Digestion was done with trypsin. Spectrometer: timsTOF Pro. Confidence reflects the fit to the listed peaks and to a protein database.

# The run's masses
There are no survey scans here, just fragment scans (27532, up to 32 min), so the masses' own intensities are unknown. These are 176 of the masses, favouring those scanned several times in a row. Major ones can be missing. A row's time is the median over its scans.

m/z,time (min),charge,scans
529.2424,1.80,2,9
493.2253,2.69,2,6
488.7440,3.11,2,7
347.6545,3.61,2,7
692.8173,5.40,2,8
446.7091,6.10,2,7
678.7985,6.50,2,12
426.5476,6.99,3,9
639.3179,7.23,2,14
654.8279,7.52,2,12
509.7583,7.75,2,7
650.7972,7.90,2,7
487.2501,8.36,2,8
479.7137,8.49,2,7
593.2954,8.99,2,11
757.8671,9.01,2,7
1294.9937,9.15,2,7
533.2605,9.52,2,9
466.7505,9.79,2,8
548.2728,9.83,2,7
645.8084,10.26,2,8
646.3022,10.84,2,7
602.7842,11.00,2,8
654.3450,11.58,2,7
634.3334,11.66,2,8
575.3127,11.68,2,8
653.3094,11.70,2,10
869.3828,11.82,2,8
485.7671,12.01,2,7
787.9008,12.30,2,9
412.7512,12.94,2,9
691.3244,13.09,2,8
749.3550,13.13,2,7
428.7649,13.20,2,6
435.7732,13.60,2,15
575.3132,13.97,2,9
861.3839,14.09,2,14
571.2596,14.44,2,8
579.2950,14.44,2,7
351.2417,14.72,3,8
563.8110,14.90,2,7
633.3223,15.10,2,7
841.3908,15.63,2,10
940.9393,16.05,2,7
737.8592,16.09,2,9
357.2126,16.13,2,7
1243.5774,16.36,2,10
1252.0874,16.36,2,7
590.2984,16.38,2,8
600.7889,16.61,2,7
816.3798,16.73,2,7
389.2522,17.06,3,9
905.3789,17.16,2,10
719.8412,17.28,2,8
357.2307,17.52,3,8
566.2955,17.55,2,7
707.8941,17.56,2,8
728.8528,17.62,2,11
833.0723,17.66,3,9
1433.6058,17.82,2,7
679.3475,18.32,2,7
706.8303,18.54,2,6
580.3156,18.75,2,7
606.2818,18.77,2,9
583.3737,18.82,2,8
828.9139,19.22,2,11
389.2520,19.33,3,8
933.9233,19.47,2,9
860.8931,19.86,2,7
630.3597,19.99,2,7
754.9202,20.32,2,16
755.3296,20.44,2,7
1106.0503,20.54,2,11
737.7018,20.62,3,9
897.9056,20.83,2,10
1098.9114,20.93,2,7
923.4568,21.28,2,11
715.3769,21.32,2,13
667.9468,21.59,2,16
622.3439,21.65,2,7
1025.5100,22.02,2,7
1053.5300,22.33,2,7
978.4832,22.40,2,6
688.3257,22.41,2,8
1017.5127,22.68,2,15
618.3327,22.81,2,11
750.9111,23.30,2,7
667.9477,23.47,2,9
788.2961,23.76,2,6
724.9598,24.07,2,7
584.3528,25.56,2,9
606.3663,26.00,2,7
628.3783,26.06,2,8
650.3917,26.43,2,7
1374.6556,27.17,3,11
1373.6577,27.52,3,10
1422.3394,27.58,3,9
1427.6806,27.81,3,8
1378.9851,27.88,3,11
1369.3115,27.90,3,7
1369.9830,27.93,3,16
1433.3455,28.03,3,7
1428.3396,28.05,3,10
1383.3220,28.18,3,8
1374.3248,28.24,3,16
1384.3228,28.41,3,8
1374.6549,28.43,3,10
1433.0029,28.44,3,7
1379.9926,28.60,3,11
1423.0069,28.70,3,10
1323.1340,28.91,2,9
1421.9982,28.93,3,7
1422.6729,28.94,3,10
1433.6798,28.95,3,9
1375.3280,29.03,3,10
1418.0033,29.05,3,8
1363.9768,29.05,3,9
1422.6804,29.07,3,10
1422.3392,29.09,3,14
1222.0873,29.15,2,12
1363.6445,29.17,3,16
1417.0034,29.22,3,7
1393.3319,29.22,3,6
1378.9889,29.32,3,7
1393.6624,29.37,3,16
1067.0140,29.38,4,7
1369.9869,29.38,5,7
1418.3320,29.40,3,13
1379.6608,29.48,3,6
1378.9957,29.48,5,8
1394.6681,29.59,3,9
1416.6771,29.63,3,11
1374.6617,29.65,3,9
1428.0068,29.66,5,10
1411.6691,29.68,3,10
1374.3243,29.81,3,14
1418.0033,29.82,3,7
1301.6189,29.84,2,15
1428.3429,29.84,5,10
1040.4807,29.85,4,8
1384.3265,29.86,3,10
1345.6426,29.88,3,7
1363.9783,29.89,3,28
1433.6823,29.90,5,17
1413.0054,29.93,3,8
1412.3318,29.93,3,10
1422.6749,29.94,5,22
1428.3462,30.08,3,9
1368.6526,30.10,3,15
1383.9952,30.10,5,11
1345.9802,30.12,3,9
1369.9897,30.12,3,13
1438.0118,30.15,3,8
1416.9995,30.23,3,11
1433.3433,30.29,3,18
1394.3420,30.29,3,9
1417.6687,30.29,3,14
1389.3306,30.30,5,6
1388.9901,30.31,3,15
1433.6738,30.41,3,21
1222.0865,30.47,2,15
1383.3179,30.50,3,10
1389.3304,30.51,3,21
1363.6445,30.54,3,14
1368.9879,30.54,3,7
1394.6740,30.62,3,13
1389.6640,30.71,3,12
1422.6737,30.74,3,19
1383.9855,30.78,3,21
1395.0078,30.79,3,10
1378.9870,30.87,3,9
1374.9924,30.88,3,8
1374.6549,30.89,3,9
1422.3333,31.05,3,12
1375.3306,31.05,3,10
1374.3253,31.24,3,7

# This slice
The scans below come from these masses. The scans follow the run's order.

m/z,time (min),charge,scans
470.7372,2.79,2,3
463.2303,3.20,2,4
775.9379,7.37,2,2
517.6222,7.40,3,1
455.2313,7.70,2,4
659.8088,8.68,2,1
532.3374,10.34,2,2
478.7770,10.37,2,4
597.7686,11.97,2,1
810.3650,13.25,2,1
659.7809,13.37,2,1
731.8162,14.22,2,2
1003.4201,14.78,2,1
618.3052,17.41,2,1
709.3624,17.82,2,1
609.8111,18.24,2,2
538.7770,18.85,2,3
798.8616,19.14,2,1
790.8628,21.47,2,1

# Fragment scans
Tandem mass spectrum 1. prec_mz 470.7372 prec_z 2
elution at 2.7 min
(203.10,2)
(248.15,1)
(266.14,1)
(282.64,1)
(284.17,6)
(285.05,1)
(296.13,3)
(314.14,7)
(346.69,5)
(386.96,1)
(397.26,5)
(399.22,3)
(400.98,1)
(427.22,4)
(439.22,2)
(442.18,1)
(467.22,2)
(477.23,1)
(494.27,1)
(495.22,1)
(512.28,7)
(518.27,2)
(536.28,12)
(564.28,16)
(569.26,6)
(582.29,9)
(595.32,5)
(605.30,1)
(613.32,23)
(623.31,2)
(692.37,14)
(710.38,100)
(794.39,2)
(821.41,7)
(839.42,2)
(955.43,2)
ID: TEPTDLHK
Match confidence: firm, 99%
Fragment assignments: 284.17 [y(2)], 397.26 [y(3)], 512.28 [y(4)], 613.32 [y(5)], 710.38 [y(6)], 839.42 [y(7)], 494.27 [y(4)-H2O], 595.32 [y(5)-H2O], 692.37 [y(6)-H2O], 346.69 [y(6)-H2O 2+], 821.41 [y(7)-H2O], 203.10 [a(2)], 314.14 [PTD internal], 427.22 [PTDL internal], 467.22 [TDLH internal], 564.28 [PTDLH internal]

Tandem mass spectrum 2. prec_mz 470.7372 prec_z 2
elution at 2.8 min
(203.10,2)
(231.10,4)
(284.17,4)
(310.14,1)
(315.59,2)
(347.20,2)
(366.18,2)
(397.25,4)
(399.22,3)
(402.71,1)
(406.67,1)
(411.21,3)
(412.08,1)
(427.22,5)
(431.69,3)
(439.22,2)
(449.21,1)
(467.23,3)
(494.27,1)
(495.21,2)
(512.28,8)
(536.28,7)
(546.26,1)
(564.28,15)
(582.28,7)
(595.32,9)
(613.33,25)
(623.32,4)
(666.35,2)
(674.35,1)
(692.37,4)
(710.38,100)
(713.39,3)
The same precursor as scan 1 and at about the same time. Shared peaks include scan 1's y(2), y(3), y(4), y(5) and y(6).
ID: TEPTDLHK
Match confidence: firm, 99%
Fragment assignments: 284.17 [y(2)], 397.25 [y(3)], 512.28 [y(4)], 613.33 [y(5)], 710.38 [y(6)], 231.10 [b(2)], 494.27 [y(4)-H2O], 595.32 [y(5)-H2O], 692.37 [y(6)-H2O], 411.21 [y(7)-H2O 2+], 310.14 [b(3)-H2O], 203.10 [a(2)], 366.18 [DLH internal], 427.22 [PTDL internal], 564.28 [PTDLH internal]

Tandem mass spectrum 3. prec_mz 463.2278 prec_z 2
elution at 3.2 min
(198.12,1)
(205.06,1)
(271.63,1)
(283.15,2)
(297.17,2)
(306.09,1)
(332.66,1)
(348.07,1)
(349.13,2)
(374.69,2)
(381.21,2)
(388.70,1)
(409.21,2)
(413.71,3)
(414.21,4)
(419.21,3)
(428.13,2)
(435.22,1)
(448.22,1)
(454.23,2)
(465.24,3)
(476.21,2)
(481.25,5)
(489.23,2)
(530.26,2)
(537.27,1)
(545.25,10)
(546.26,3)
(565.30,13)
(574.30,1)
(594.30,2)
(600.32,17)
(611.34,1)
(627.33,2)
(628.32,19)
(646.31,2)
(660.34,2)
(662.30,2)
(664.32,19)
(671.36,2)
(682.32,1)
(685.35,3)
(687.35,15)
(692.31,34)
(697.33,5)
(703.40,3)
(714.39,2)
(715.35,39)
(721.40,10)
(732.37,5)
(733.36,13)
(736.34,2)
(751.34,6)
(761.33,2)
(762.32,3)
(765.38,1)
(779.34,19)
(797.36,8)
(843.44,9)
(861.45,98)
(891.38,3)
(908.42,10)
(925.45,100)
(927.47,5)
ID: GM(+15.99)RPSFSK
Match confidence: good, 95%
Fragment assignments: 381.21 [y(3)], 565.30 [y(5)], 283.15 [y(5) 2+], 721.40 [y(6)], 205.06 [b(2)], 545.25 [b(5)], 692.31 [b(6)], 779.34 [b(7)], 703.40 [y(6)-H2O], 297.17 [b(3)-CH4SO], 481.25 [b(5)-CH4SO], 628.32 [b(6)-CH4SO], 715.35 [b(7)-CH4SO], 761.33 [b(7)-H2O], 762.32 [b(7)-NH3], 664.32 [a(6)], 454.23 [p-H2O 2+], 925.45 [p]

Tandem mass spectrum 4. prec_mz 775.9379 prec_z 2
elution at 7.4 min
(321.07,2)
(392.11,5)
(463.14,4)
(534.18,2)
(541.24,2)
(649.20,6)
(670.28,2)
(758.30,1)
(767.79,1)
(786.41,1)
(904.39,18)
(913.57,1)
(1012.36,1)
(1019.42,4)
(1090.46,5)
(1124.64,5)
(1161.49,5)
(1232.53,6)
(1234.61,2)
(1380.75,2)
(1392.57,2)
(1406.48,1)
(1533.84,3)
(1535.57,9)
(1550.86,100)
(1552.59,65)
ID: AVQQPIKAEEKPGR
Match confidence: tentative, 60%
Fragment assignments: 786.41 [y(7)], 1124.64 [y(10)], 1380.75 [y(12)], 1550.86 [p]
Probably co-isolated: C(+57.02)C(+57.02)AAADPHEC(+57.02)YAK, 2+, precursor 776.80. Ions: 392.11 [b(3)], 534.18 [b(5)], 541.24 [y(4)], 649.20 [b(6)], 904.39 [y(7)], 1012.36 [b(9)], 1090.46 [y(9)], 1392.57 [y(12)]

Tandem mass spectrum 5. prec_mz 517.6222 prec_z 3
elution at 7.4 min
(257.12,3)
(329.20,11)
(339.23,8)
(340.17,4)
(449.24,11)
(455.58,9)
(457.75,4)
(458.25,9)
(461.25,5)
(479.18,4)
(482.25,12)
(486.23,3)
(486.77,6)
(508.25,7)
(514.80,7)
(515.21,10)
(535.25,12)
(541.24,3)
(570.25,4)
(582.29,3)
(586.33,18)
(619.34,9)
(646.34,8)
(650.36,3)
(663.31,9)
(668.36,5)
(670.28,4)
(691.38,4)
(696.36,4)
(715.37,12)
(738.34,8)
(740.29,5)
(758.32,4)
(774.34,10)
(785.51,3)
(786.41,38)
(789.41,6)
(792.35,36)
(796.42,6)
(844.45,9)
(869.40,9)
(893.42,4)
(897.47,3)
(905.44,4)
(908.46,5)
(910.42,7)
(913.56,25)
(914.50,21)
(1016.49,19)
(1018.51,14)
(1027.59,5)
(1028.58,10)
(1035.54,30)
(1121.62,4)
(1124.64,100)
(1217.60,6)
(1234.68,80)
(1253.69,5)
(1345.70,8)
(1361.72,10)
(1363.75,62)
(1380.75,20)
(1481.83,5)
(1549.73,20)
ID: AVQQPIKAEEKPGR
Match confidence: firm, 99%
Fragment assignments: 329.20 [y(3)], 586.33 [y(5)], 715.37 [y(6)], 786.41 [y(7)], 914.50 [y(8)], 457.75 [y(8) 2+], 1027.59 [y(9)], 1124.64 [y(10)], 1380.75 [y(12)], 897.47 [y(8)-NH3], 449.24 [y(8)-NH3 2+], 1234.68 [y(11)-H2O], 1363.75 [y(12)-NH3], 339.23 [PIK internal], 668.36 [PIKAEE internal]
Probably co-isolated: QLEQEQMK, 2+, precursor 517.25. Ions: 535.25 [y(4)], 663.31 [y(5)], 792.35 [y(6)], 905.44 [y(7)]

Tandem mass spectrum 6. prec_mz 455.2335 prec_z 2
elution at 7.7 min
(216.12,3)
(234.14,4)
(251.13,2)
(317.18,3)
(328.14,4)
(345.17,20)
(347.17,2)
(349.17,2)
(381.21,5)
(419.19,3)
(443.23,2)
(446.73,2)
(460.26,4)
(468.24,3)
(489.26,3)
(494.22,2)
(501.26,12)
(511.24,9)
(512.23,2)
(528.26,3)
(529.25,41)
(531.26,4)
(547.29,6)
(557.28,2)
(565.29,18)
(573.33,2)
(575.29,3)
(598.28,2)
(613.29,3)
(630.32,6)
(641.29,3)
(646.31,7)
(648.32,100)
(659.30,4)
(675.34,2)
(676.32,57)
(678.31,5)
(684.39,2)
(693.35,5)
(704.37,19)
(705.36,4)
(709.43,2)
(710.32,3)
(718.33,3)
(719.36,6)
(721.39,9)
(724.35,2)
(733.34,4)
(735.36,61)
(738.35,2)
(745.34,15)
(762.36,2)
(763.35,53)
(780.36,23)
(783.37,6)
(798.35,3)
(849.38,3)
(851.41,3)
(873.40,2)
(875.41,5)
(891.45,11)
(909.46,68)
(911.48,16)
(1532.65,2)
Compared with scan 3, the neutral mass is about 15.99 Da lighter. The peaks in common include that scan's y(3), y(5) and y(6). Shifted by that mass: scan 3's b(5) to 529.25, b(6) to 676.32, b(7) to 763.35.
ID: GMRPSFSK
Match confidence: firm, 99%
Fragment assignments: 234.14 [y(2)], 381.21 [y(3)], 468.24 [y(4)], 565.29 [y(5)], 721.39 [y(6)], 345.17 [b(3)], 529.25 [b(5)], 676.32 [b(6)], 763.35 [b(7)], 547.29 [y(5)-H2O], 704.37 [y(6)-NH3], 328.14 [b(3)-NH3], 511.24 [b(5)-H2O], 659.30 [b(6)-NH3], 745.34 [b(7)-H2O], 501.26 [a(5)], 648.32 [a(6)], 735.36 [a(7)], 909.46 [p], 419.19 [PSFS internal]

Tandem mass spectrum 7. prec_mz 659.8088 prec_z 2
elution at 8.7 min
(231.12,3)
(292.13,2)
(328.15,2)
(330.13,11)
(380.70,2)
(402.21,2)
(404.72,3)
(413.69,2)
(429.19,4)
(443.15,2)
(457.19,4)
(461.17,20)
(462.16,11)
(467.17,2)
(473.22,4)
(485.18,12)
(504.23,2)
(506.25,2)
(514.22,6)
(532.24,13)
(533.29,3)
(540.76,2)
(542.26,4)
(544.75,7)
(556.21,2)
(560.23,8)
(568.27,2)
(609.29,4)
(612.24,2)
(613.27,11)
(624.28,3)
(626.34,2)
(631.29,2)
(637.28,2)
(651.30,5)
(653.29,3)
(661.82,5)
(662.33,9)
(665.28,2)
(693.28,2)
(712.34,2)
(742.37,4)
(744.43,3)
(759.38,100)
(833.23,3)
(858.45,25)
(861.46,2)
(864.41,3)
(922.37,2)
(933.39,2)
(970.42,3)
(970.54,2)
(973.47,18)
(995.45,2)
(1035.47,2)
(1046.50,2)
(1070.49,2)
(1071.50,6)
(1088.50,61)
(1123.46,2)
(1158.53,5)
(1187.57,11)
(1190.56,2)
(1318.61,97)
ID: MVDDVPEEEKK
Match confidence: firm, 99%
Fragment assignments: 533.29 [y(4)], 662.33 [y(5)], 759.38 [y(6)], 858.45 [y(7)], 973.47 [y(8)], 1088.50 [y(9)], 544.75 [y(9) 2+], 1187.57 [y(10)], 231.12 [b(2)], 461.17 [b(4)], 560.23 [b(5)], 1070.49 [y(9)-H2O], 532.24 [a(5)], 651.30 [p-NH3 2+], 1318.61 [p], 330.13 [VDD internal], 429.19 [VDDV internal], 485.18 [PEEE internal]

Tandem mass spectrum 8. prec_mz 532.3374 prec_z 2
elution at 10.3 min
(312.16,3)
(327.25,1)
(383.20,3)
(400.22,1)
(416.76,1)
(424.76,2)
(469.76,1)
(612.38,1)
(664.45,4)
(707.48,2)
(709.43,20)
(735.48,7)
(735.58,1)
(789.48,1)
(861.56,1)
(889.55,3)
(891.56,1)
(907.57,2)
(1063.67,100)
ID: VVRPVIAPGR
Match confidence: firm, 99%
Fragment assignments: 400.22 [y(4)], 612.38 [y(6)], 709.43 [y(7)], 664.45 [b(6)], 735.48 [b(7)], 889.55 [b(9)], 312.16 [y(3)-NH3], 383.20 [y(4)-NH3], 424.76 [y(8)-NH3 2+], 327.25 [a(3)], 861.56 [a(9)], 1063.67 [p]

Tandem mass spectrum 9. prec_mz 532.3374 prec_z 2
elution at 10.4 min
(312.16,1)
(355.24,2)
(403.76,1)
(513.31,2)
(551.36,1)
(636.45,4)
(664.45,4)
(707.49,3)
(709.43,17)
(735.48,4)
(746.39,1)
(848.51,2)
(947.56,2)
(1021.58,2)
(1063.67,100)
Same precursor as scan 8 and at about the same time. The peaks in common include scan 8's b(6), b(7) and y(7).
ID: VVRPVIAPGR
Match confidence: good, 90%
Fragment assignments: 513.31 [y(5)], 709.43 [y(7)], 355.24 [b(3)], 551.36 [b(5)], 664.45 [b(6)], 735.48 [b(7)], 312.16 [y(3)-NH3], 848.51 [y(8)-NH3], 636.45 [a(6)], 707.49 [a(7)], 1063.67 [p]

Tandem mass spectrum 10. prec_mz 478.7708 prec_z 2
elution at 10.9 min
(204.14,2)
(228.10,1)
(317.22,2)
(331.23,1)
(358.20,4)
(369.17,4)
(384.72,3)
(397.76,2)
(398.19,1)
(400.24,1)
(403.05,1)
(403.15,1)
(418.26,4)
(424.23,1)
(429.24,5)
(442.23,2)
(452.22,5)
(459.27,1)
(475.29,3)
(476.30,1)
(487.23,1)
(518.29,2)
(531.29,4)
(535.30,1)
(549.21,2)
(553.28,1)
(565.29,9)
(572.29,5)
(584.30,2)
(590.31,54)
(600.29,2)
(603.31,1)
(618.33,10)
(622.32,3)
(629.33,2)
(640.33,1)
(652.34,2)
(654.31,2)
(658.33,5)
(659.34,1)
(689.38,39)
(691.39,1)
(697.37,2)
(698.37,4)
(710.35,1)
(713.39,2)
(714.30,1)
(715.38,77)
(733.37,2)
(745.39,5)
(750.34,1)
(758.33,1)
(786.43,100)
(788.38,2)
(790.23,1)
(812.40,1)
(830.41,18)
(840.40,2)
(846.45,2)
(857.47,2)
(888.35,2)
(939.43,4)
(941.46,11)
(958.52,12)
ID: VAPVDGTIGK
Match confidence: firm, 99%
Fragment assignments: 317.22 [y(3)], 418.26 [y(4)], 475.29 [y(5)], 590.31 [y(6)], 689.38 [y(7)], 786.43 [y(8)], 857.47 [y(9)], 429.24 [y(9) 2+], 640.33 [b(7)], 572.29 [y(6)-H2O], 384.72 [y(8)-H2O 2+], 622.32 [b(7)-H2O], 369.17 [PVDG internal]

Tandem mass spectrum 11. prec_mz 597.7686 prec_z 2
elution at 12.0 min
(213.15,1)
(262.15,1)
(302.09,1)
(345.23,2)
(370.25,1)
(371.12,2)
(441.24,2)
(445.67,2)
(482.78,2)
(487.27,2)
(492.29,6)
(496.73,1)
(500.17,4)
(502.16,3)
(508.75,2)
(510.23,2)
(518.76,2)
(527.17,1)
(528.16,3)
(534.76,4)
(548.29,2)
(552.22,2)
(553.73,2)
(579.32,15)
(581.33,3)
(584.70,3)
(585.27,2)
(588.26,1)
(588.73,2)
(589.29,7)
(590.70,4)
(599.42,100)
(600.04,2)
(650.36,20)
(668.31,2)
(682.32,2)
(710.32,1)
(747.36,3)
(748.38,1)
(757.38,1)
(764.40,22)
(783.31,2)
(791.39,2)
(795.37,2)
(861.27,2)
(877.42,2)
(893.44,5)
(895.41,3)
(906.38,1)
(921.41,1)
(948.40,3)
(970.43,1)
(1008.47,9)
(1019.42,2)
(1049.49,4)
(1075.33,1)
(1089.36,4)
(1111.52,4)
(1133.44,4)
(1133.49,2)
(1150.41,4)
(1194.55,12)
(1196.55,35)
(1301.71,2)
ID: ADDENASFAVR
Match confidence: firm, 99%
Fragment assignments: 345.23 [y(3)], 492.29 [y(4)], 579.32 [y(5)], 650.36 [y(6)], 764.40 [y(7)], 893.44 [y(8)], 1008.47 [y(9)], 302.09 [b(3)], 747.36 [y(7)-NH3], 553.73 [y(10)-NH3 2+], 527.17 [b(5)-H2O], 528.16 [b(5)-NH3]

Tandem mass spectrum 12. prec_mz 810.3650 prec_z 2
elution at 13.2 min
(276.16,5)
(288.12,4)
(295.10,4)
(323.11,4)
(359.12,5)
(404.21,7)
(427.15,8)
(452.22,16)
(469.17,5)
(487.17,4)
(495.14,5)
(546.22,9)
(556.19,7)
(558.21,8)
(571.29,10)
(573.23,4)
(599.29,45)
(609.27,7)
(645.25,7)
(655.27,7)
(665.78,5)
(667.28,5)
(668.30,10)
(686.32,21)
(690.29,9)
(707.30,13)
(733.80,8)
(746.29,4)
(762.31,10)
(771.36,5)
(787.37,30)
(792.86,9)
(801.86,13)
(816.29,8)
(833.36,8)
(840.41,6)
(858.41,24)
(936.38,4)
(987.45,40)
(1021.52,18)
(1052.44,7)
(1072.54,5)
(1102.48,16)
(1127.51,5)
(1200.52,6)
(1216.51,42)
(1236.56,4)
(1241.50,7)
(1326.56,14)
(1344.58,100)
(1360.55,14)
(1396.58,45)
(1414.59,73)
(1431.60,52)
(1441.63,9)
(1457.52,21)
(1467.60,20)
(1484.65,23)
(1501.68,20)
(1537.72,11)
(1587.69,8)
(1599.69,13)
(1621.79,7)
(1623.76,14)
ID: HSQVFSTAEDNQSAV
Match confidence: firm, 99%
Fragment assignments: 276.16 [y(3)], 404.21 [y(4)], 833.36 [y(8)], 452.22 [b(4)], 599.29 [b(5)], 686.32 [b(6)], 787.37 [b(7)], 858.41 [b(8)], 987.45 [b(9)], 1102.48 [b(10)], 1216.51 [b(11)], 1344.58 [b(12)], 1431.60 [b(13)], 840.41 [b(8)-H2O], 1326.56 [b(12)-H2O], 1414.59 [b(13)-NH3], 707.30 [b(13)-H2O 2+], 1484.65 [b(14)-H2O], 571.29 [a(5)], 801.86 [p-NH3 2+], 359.12 [EDN internal]

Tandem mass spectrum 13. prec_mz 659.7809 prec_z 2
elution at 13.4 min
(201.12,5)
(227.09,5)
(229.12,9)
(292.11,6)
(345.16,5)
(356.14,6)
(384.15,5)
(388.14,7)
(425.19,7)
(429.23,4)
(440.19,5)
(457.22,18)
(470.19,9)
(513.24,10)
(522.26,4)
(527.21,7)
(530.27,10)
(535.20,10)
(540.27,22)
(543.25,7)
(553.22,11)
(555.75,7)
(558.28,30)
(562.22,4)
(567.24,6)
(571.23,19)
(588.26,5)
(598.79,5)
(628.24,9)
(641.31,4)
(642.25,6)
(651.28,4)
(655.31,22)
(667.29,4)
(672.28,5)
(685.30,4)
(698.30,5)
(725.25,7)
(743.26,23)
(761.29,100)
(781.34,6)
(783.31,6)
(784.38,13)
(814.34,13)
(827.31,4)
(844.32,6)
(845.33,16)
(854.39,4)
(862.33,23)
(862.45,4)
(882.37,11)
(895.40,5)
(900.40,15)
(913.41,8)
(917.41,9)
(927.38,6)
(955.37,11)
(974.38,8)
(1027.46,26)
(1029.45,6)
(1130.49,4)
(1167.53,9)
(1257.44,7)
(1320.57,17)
ID: VEVETPEENTGD
Match confidence: firm, 99%
Fragment assignments: 292.11 [y(3)], 535.20 [y(5)], 761.29 [y(7)], 862.33 [y(8)], 229.12 [b(2)], 457.22 [b(4)], 558.28 [b(5)], 784.38 [b(7)], 913.41 [b(8)], 1027.46 [b(9)], 388.14 [y(4)-H2O], 844.32 [y(8)-H2O], 845.33 [y(8)-NH3], 974.38 [y(9)-NH3], 540.27 [b(5)-H2O], 895.40 [b(8)-H2O], 1167.53 [b(11)-H2O], 201.12 [a(2)], 429.23 [a(4)], 651.28 [p-NH3 2+], 356.14 [PEE internal], 571.23 [PEENT internal]

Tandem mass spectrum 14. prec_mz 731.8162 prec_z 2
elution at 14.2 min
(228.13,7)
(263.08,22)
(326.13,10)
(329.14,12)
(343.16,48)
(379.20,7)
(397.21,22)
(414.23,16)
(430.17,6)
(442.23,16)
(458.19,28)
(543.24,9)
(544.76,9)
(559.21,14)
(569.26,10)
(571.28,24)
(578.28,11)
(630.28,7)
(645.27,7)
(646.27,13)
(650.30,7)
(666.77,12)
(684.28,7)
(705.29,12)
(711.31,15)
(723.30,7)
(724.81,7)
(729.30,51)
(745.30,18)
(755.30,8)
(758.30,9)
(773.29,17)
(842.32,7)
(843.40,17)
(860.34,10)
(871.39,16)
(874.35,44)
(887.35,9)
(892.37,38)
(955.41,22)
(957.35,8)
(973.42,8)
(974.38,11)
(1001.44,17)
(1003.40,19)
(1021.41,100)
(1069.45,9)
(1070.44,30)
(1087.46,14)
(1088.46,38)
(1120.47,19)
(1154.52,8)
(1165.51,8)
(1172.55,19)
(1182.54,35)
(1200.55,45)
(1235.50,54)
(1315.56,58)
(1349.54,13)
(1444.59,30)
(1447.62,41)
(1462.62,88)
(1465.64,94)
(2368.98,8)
ID: LNDVEYHESIDE
Match confidence: firm, 99%
Fragment assignments: 263.08 [y(2)], 729.30 [y(6)], 892.37 [y(7)], 1021.41 [y(8)], 1120.47 [y(9)], 1235.50 [y(10)], 1349.54 [y(11)], 343.16 [b(3)], 442.23 [b(4)], 571.28 [b(5)], 871.39 [b(7)], 1087.46 [b(9)], 1200.55 [b(10)], 1315.56 [b(11)], 874.35 [y(7)-H2O], 1003.40 [y(8)-H2O], 326.13 [b(3)-NH3], 1069.45 [b(9)-H2O], 1070.44 [b(9)-NH3], 1182.54 [b(10)-H2O], 414.23 [a(4)], 843.40 [a(7)], 1172.55 [a(10)], 723.30 [p-NH3 2+], 1462.62 [p], 329.14 [NDV internal], 430.17 [EYH internal], 458.19 [NDVE internal], 559.21 [EYHE internal]

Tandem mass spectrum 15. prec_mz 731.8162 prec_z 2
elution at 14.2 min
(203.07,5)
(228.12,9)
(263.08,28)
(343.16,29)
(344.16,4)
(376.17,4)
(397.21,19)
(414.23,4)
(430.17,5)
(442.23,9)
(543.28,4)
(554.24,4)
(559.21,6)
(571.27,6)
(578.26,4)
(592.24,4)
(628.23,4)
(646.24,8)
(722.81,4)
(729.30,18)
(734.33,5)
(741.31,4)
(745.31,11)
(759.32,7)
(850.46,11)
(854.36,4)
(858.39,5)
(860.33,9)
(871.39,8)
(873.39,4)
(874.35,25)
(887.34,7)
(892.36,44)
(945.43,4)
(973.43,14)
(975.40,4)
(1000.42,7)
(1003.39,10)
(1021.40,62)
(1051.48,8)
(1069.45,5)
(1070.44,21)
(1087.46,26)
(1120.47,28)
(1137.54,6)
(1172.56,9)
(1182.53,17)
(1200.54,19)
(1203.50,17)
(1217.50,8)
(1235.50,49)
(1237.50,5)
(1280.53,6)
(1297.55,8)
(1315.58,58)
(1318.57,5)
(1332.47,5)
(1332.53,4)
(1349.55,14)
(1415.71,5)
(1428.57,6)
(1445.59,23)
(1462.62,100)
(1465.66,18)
The same precursor as scan 14 and at about the same time. Shared peaks include scan 14's b(11), y(2), y(6), y(7), y(8), y(9), y(10) and y(11).
ID: LNDVEYHESIDE
Match confidence: firm, 99%
Fragment assignments: 263.08 [y(2)], 376.17 [y(3)], 592.24 [y(5)], 729.30 [y(6)], 892.36 [y(7)], 1021.40 [y(8)], 1120.47 [y(9)], 1235.50 [y(10)], 1349.55 [y(11)], 343.16 [b(3)], 442.23 [b(4)], 571.27 [b(5)], 734.33 [b(6)], 871.39 [b(7)], 1000.42 [b(8)], 1087.46 [b(9)], 1200.54 [b(10)], 1315.58 [b(11)], 874.35 [y(7)-H2O], 1003.39 [y(8)-H2O], 1217.50 [y(10)-H2O], 1332.53 [y(11)-NH3], 554.24 [b(5)-NH3], 854.36 [b(7)-NH3], 1069.45 [b(9)-H2O], 1070.44 [b(9)-NH3], 1182.53 [b(10)-H2O], 1297.55 [b(11)-H2O], 414.23 [a(4)], 543.28 [a(5)], 1172.56 [a(10)], 722.81 [p-H2O 2+], 1462.62 [p], 430.17 [EYH internal], 559.21 [EYHE internal]

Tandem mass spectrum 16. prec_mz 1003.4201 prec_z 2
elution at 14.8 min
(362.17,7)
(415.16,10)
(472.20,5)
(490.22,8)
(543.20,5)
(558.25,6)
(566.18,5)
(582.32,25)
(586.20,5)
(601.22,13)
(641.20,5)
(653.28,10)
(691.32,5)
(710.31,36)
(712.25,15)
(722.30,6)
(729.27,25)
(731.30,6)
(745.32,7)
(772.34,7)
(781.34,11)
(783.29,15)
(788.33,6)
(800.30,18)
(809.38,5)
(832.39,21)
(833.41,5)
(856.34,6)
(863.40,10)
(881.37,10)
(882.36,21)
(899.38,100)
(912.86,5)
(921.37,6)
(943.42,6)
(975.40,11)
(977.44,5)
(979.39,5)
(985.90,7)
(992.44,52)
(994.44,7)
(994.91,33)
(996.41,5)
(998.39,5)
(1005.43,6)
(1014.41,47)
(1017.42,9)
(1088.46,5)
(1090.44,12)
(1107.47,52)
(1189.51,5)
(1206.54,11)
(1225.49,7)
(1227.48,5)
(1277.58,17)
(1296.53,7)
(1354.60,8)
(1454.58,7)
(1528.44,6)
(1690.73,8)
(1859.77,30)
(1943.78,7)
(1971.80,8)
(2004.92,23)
ID: GGDNAGEGAAVDPNAGYGANTGA
Match confidence: firm, 99%
Fragment assignments: 362.17 [y(4)], 490.22 [y(6)], 653.28 [y(7)], 710.31 [y(8)], 781.34 [y(9)], 992.44 [y(11)], 1107.47 [y(12)], 1206.54 [y(13)], 1277.58 [y(14)], 415.16 [b(5)], 601.22 [b(7)], 729.27 [b(9)], 800.30 [b(10)], 899.38 [b(11)], 1014.41 [b(12)], 1225.49 [b(14)], 1296.53 [b(15)], 1859.77 [b(21)], 975.40 [y(11)-NH3], 1090.44 [y(12)-NH3], 1189.51 [y(13)-NH3], 641.20 [b(8)-NH3], 712.25 [b(9)-NH3], 783.29 [b(10)-NH3], 881.37 [b(11)-H2O], 882.36 [b(11)-NH3], 996.41 [b(12)-H2O], 994.44 [p-H2O 2+], 994.91 [p-NH3 2+]

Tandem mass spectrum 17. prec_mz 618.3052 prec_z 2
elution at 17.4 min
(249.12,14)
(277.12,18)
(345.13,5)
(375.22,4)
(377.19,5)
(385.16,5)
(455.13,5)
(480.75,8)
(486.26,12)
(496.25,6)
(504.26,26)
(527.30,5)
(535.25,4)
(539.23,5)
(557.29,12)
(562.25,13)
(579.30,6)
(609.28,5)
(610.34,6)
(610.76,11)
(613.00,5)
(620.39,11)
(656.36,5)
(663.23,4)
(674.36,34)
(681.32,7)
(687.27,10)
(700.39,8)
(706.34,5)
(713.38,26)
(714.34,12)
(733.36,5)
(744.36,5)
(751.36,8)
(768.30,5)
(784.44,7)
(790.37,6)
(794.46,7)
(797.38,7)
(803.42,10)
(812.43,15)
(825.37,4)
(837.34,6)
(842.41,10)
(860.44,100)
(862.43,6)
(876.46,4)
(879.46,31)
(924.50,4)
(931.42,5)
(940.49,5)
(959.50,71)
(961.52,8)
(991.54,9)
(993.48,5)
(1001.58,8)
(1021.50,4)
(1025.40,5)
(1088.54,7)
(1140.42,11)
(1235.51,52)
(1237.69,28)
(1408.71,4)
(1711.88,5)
ID: FEVGEGIEKVE
Match confidence: firm, 99%
Fragment assignments: 375.22 [y(3)], 504.26 [y(4)], 674.36 [y(6)], 803.42 [y(7)], 860.44 [y(8)], 959.50 [y(9)], 277.12 [b(2)], 562.25 [b(5)], 1088.54 [b(10)], 486.26 [y(4)-H2O], 656.36 [y(6)-H2O], 842.41 [y(8)-H2O], 714.34 [b(7)-H2O], 249.12 [a(2)]

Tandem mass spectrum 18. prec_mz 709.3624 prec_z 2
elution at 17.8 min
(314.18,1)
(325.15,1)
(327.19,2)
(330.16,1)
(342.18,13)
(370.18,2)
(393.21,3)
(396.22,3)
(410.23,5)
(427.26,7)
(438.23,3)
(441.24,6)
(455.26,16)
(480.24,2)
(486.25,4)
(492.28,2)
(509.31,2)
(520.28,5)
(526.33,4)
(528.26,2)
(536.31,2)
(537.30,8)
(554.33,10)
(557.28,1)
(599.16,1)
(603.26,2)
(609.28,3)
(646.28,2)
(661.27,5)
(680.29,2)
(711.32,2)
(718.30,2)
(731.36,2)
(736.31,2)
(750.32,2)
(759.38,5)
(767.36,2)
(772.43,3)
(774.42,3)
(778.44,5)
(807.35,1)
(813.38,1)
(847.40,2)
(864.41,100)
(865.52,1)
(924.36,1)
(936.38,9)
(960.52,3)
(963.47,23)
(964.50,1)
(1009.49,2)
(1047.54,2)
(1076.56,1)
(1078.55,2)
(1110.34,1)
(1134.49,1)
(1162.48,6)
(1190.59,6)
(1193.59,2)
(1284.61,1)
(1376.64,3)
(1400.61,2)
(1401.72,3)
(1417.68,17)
ID: LNNLVPGTEFEGK
Match confidence: firm, 99%
Fragment assignments: 480.24 [y(4)], 609.28 [y(5)], 767.36 [y(7)], 864.41 [y(8)], 963.47 [y(9)], 1076.56 [y(10)], 1190.59 [y(11)], 342.18 [b(3)], 455.26 [b(4)], 554.33 [b(5)], 750.32 [y(7)-NH3], 325.15 [b(3)-NH3], 438.23 [b(4)-NH3], 536.31 [b(5)-H2O], 537.30 [b(5)-NH3], 314.18 [a(3)], 427.26 [a(4)], 526.33 [a(5)], 441.24 [NNLV internal], 661.27 [PGTEFE internal]

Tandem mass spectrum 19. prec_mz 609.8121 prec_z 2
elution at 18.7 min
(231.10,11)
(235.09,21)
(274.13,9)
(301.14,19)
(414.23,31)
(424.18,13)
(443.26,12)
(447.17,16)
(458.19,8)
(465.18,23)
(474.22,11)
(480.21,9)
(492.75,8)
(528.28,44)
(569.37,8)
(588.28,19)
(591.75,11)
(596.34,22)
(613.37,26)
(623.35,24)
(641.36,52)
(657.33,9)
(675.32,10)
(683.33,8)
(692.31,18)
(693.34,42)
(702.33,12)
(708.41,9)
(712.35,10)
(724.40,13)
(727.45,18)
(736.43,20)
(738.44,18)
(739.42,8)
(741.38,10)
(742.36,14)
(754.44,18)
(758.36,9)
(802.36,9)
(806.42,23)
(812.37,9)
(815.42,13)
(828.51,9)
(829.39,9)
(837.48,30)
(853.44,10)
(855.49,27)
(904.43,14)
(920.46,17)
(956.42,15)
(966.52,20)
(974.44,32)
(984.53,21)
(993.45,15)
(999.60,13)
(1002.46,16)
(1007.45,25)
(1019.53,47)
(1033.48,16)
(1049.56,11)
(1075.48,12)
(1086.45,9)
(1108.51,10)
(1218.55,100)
ID: IIGSGVGGITETD
Match confidence: good, 85%
Fragment assignments: 235.09 [y(2)], 465.18 [y(4)], 692.31 [y(7)], 641.36 [b(8)], 754.44 [b(9)], 855.49 [b(10)], 984.53 [b(11)], 447.17 [y(4)-H2O], 974.44 [y(11)-H2O], 623.35 [b(8)-H2O], 736.43 [b(9)-H2O], 837.48 [b(10)-H2O], 966.52 [b(11)-H2O], 613.37 [a(8)]

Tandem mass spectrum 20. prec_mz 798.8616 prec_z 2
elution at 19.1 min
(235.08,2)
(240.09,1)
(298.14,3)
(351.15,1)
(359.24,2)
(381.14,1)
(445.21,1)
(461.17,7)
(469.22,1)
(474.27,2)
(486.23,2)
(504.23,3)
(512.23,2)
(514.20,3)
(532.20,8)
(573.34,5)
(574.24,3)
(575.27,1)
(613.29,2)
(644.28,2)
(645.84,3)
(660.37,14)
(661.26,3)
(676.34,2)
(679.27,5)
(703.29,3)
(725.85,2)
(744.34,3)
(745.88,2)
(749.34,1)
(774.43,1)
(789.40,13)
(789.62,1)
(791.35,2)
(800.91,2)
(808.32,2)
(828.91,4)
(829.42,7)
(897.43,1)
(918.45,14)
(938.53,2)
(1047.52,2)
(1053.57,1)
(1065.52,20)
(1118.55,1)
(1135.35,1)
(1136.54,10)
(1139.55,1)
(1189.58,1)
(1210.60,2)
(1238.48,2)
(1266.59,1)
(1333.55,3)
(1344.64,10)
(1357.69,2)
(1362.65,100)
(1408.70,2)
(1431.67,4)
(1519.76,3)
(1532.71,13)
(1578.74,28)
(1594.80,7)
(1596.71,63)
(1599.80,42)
ID: M(+15.99)SPEAFEESVDAIR
Match confidence: firm, 99%
Fragment assignments: 359.24 [y(3)], 474.27 [y(4)], 573.34 [y(5)], 660.37 [y(6)], 789.40 [y(7)], 918.45 [y(8)], 1065.52 [y(9)], 1136.54 [y(10)], 1362.65 [y(12)], 235.08 [b(2)], 461.17 [b(4)], 532.20 [b(5)], 679.27 [b(6)], 808.32 [b(7)], 1238.48 [b(11)], 1047.52 [y(9)-H2O], 1118.55 [y(10)-H2O], 1344.64 [y(12)-H2O], 1431.67 [y(13)-H2O], 514.20 [b(5)-H2O], 661.26 [b(6)-H2O], 1596.71 [p], 298.14 [PEA internal], 445.21 [PEAF internal], 574.24 [PEAFE internal], 703.29 [PEAFEE internal]

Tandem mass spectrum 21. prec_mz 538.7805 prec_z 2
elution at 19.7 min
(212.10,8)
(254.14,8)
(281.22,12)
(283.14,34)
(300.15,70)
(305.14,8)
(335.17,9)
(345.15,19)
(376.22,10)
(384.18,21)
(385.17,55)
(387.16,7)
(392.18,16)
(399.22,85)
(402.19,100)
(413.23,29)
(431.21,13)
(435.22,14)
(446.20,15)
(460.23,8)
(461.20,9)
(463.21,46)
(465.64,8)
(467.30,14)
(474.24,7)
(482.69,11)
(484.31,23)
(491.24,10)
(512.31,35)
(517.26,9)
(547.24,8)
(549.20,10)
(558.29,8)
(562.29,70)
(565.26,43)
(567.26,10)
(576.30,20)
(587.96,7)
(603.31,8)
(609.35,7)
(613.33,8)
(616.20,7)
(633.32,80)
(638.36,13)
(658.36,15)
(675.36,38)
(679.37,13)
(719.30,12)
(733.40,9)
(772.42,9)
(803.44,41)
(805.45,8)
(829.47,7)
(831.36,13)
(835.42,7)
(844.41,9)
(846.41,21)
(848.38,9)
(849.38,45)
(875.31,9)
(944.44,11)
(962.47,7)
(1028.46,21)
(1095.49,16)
ID: VIADIYPGQT
Match confidence: fair, 70%
Fragment assignments: 305.14 [y(3)], 402.19 [y(4)], 565.26 [y(5)], 399.22 [b(4)], 512.31 [b(5)], 675.36 [b(6)], 772.42 [b(7)], 384.18 [y(4)-H2O], 385.17 [y(4)-NH3], 547.24 [y(5)-H2O], 846.41 [y(8)-H2O], 392.18 [DIY internal], 413.23 [IADI internal], 446.20 [YPGQ internal], 463.21 [ADIY internal]

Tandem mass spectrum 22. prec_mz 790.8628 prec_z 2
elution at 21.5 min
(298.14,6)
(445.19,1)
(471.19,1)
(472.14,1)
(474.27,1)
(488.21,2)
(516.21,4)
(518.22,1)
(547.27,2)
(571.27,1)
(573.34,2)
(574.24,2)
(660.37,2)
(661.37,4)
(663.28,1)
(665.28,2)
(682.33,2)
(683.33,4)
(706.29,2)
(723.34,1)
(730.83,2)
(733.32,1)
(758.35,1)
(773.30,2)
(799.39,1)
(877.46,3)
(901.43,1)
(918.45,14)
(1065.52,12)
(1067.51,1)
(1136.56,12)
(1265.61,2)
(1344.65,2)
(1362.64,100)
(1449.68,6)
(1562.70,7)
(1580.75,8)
Relative to scan 20, the neutral mass is about 16.00 Da lighter. Shared peaks include that scan's y(4), y(5), y(6), y(8), y(9), y(10) and y(12). Shifted by that mass: scan 20's b(5) to 516.21, b(6) to 663.28.
ID: MSPEAFEESVDAIR
Match confidence: firm, 99%
Fragment assignments: 474.27 [y(4)], 573.34 [y(5)], 660.37 [y(6)], 918.45 [y(8)], 1065.52 [y(9)], 1136.56 [y(10)], 1265.61 [y(11)], 1362.64 [y(12)], 1449.68 [y(13)], 516.21 [b(5)], 663.28 [b(6)], 901.43 [y(8)-NH3], 1344.65 [y(12)-H2O], 488.21 [a(5)], 298.14 [PEA internal], 445.19 [EESV internal]

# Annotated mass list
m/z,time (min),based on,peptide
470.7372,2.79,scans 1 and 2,TEPTDLHK
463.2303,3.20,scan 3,GM(+15.99)RPSFSK
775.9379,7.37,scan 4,AVQQPIKAEEKPGR (uncertain)
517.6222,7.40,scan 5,AVQQPIKAEEKPGR
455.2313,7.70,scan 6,GMRPSFSK
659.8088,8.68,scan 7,MVDDVPEEEKK
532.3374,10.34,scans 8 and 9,VVRPVIAPGR
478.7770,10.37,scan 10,VAPVDGTIGK
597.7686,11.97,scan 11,ADDENASFAVR
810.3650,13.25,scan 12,HSQVFSTAEDNQSAV
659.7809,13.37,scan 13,VEVETPEENTGD
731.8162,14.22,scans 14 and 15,LNDVEYHESIDE
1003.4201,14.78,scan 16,GGDNAGEGAAVDPNAGYGANTGA
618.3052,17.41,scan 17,FEVGEGIEKVE
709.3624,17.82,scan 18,LNNLVPGTEFEGK
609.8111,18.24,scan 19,IIGSGVGGITETD
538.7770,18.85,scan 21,VIADIYPGQT (uncertain)
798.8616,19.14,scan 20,M(+15.99)SPEAFEESVDAIR
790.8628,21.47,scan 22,MSPEAFEESVDAIR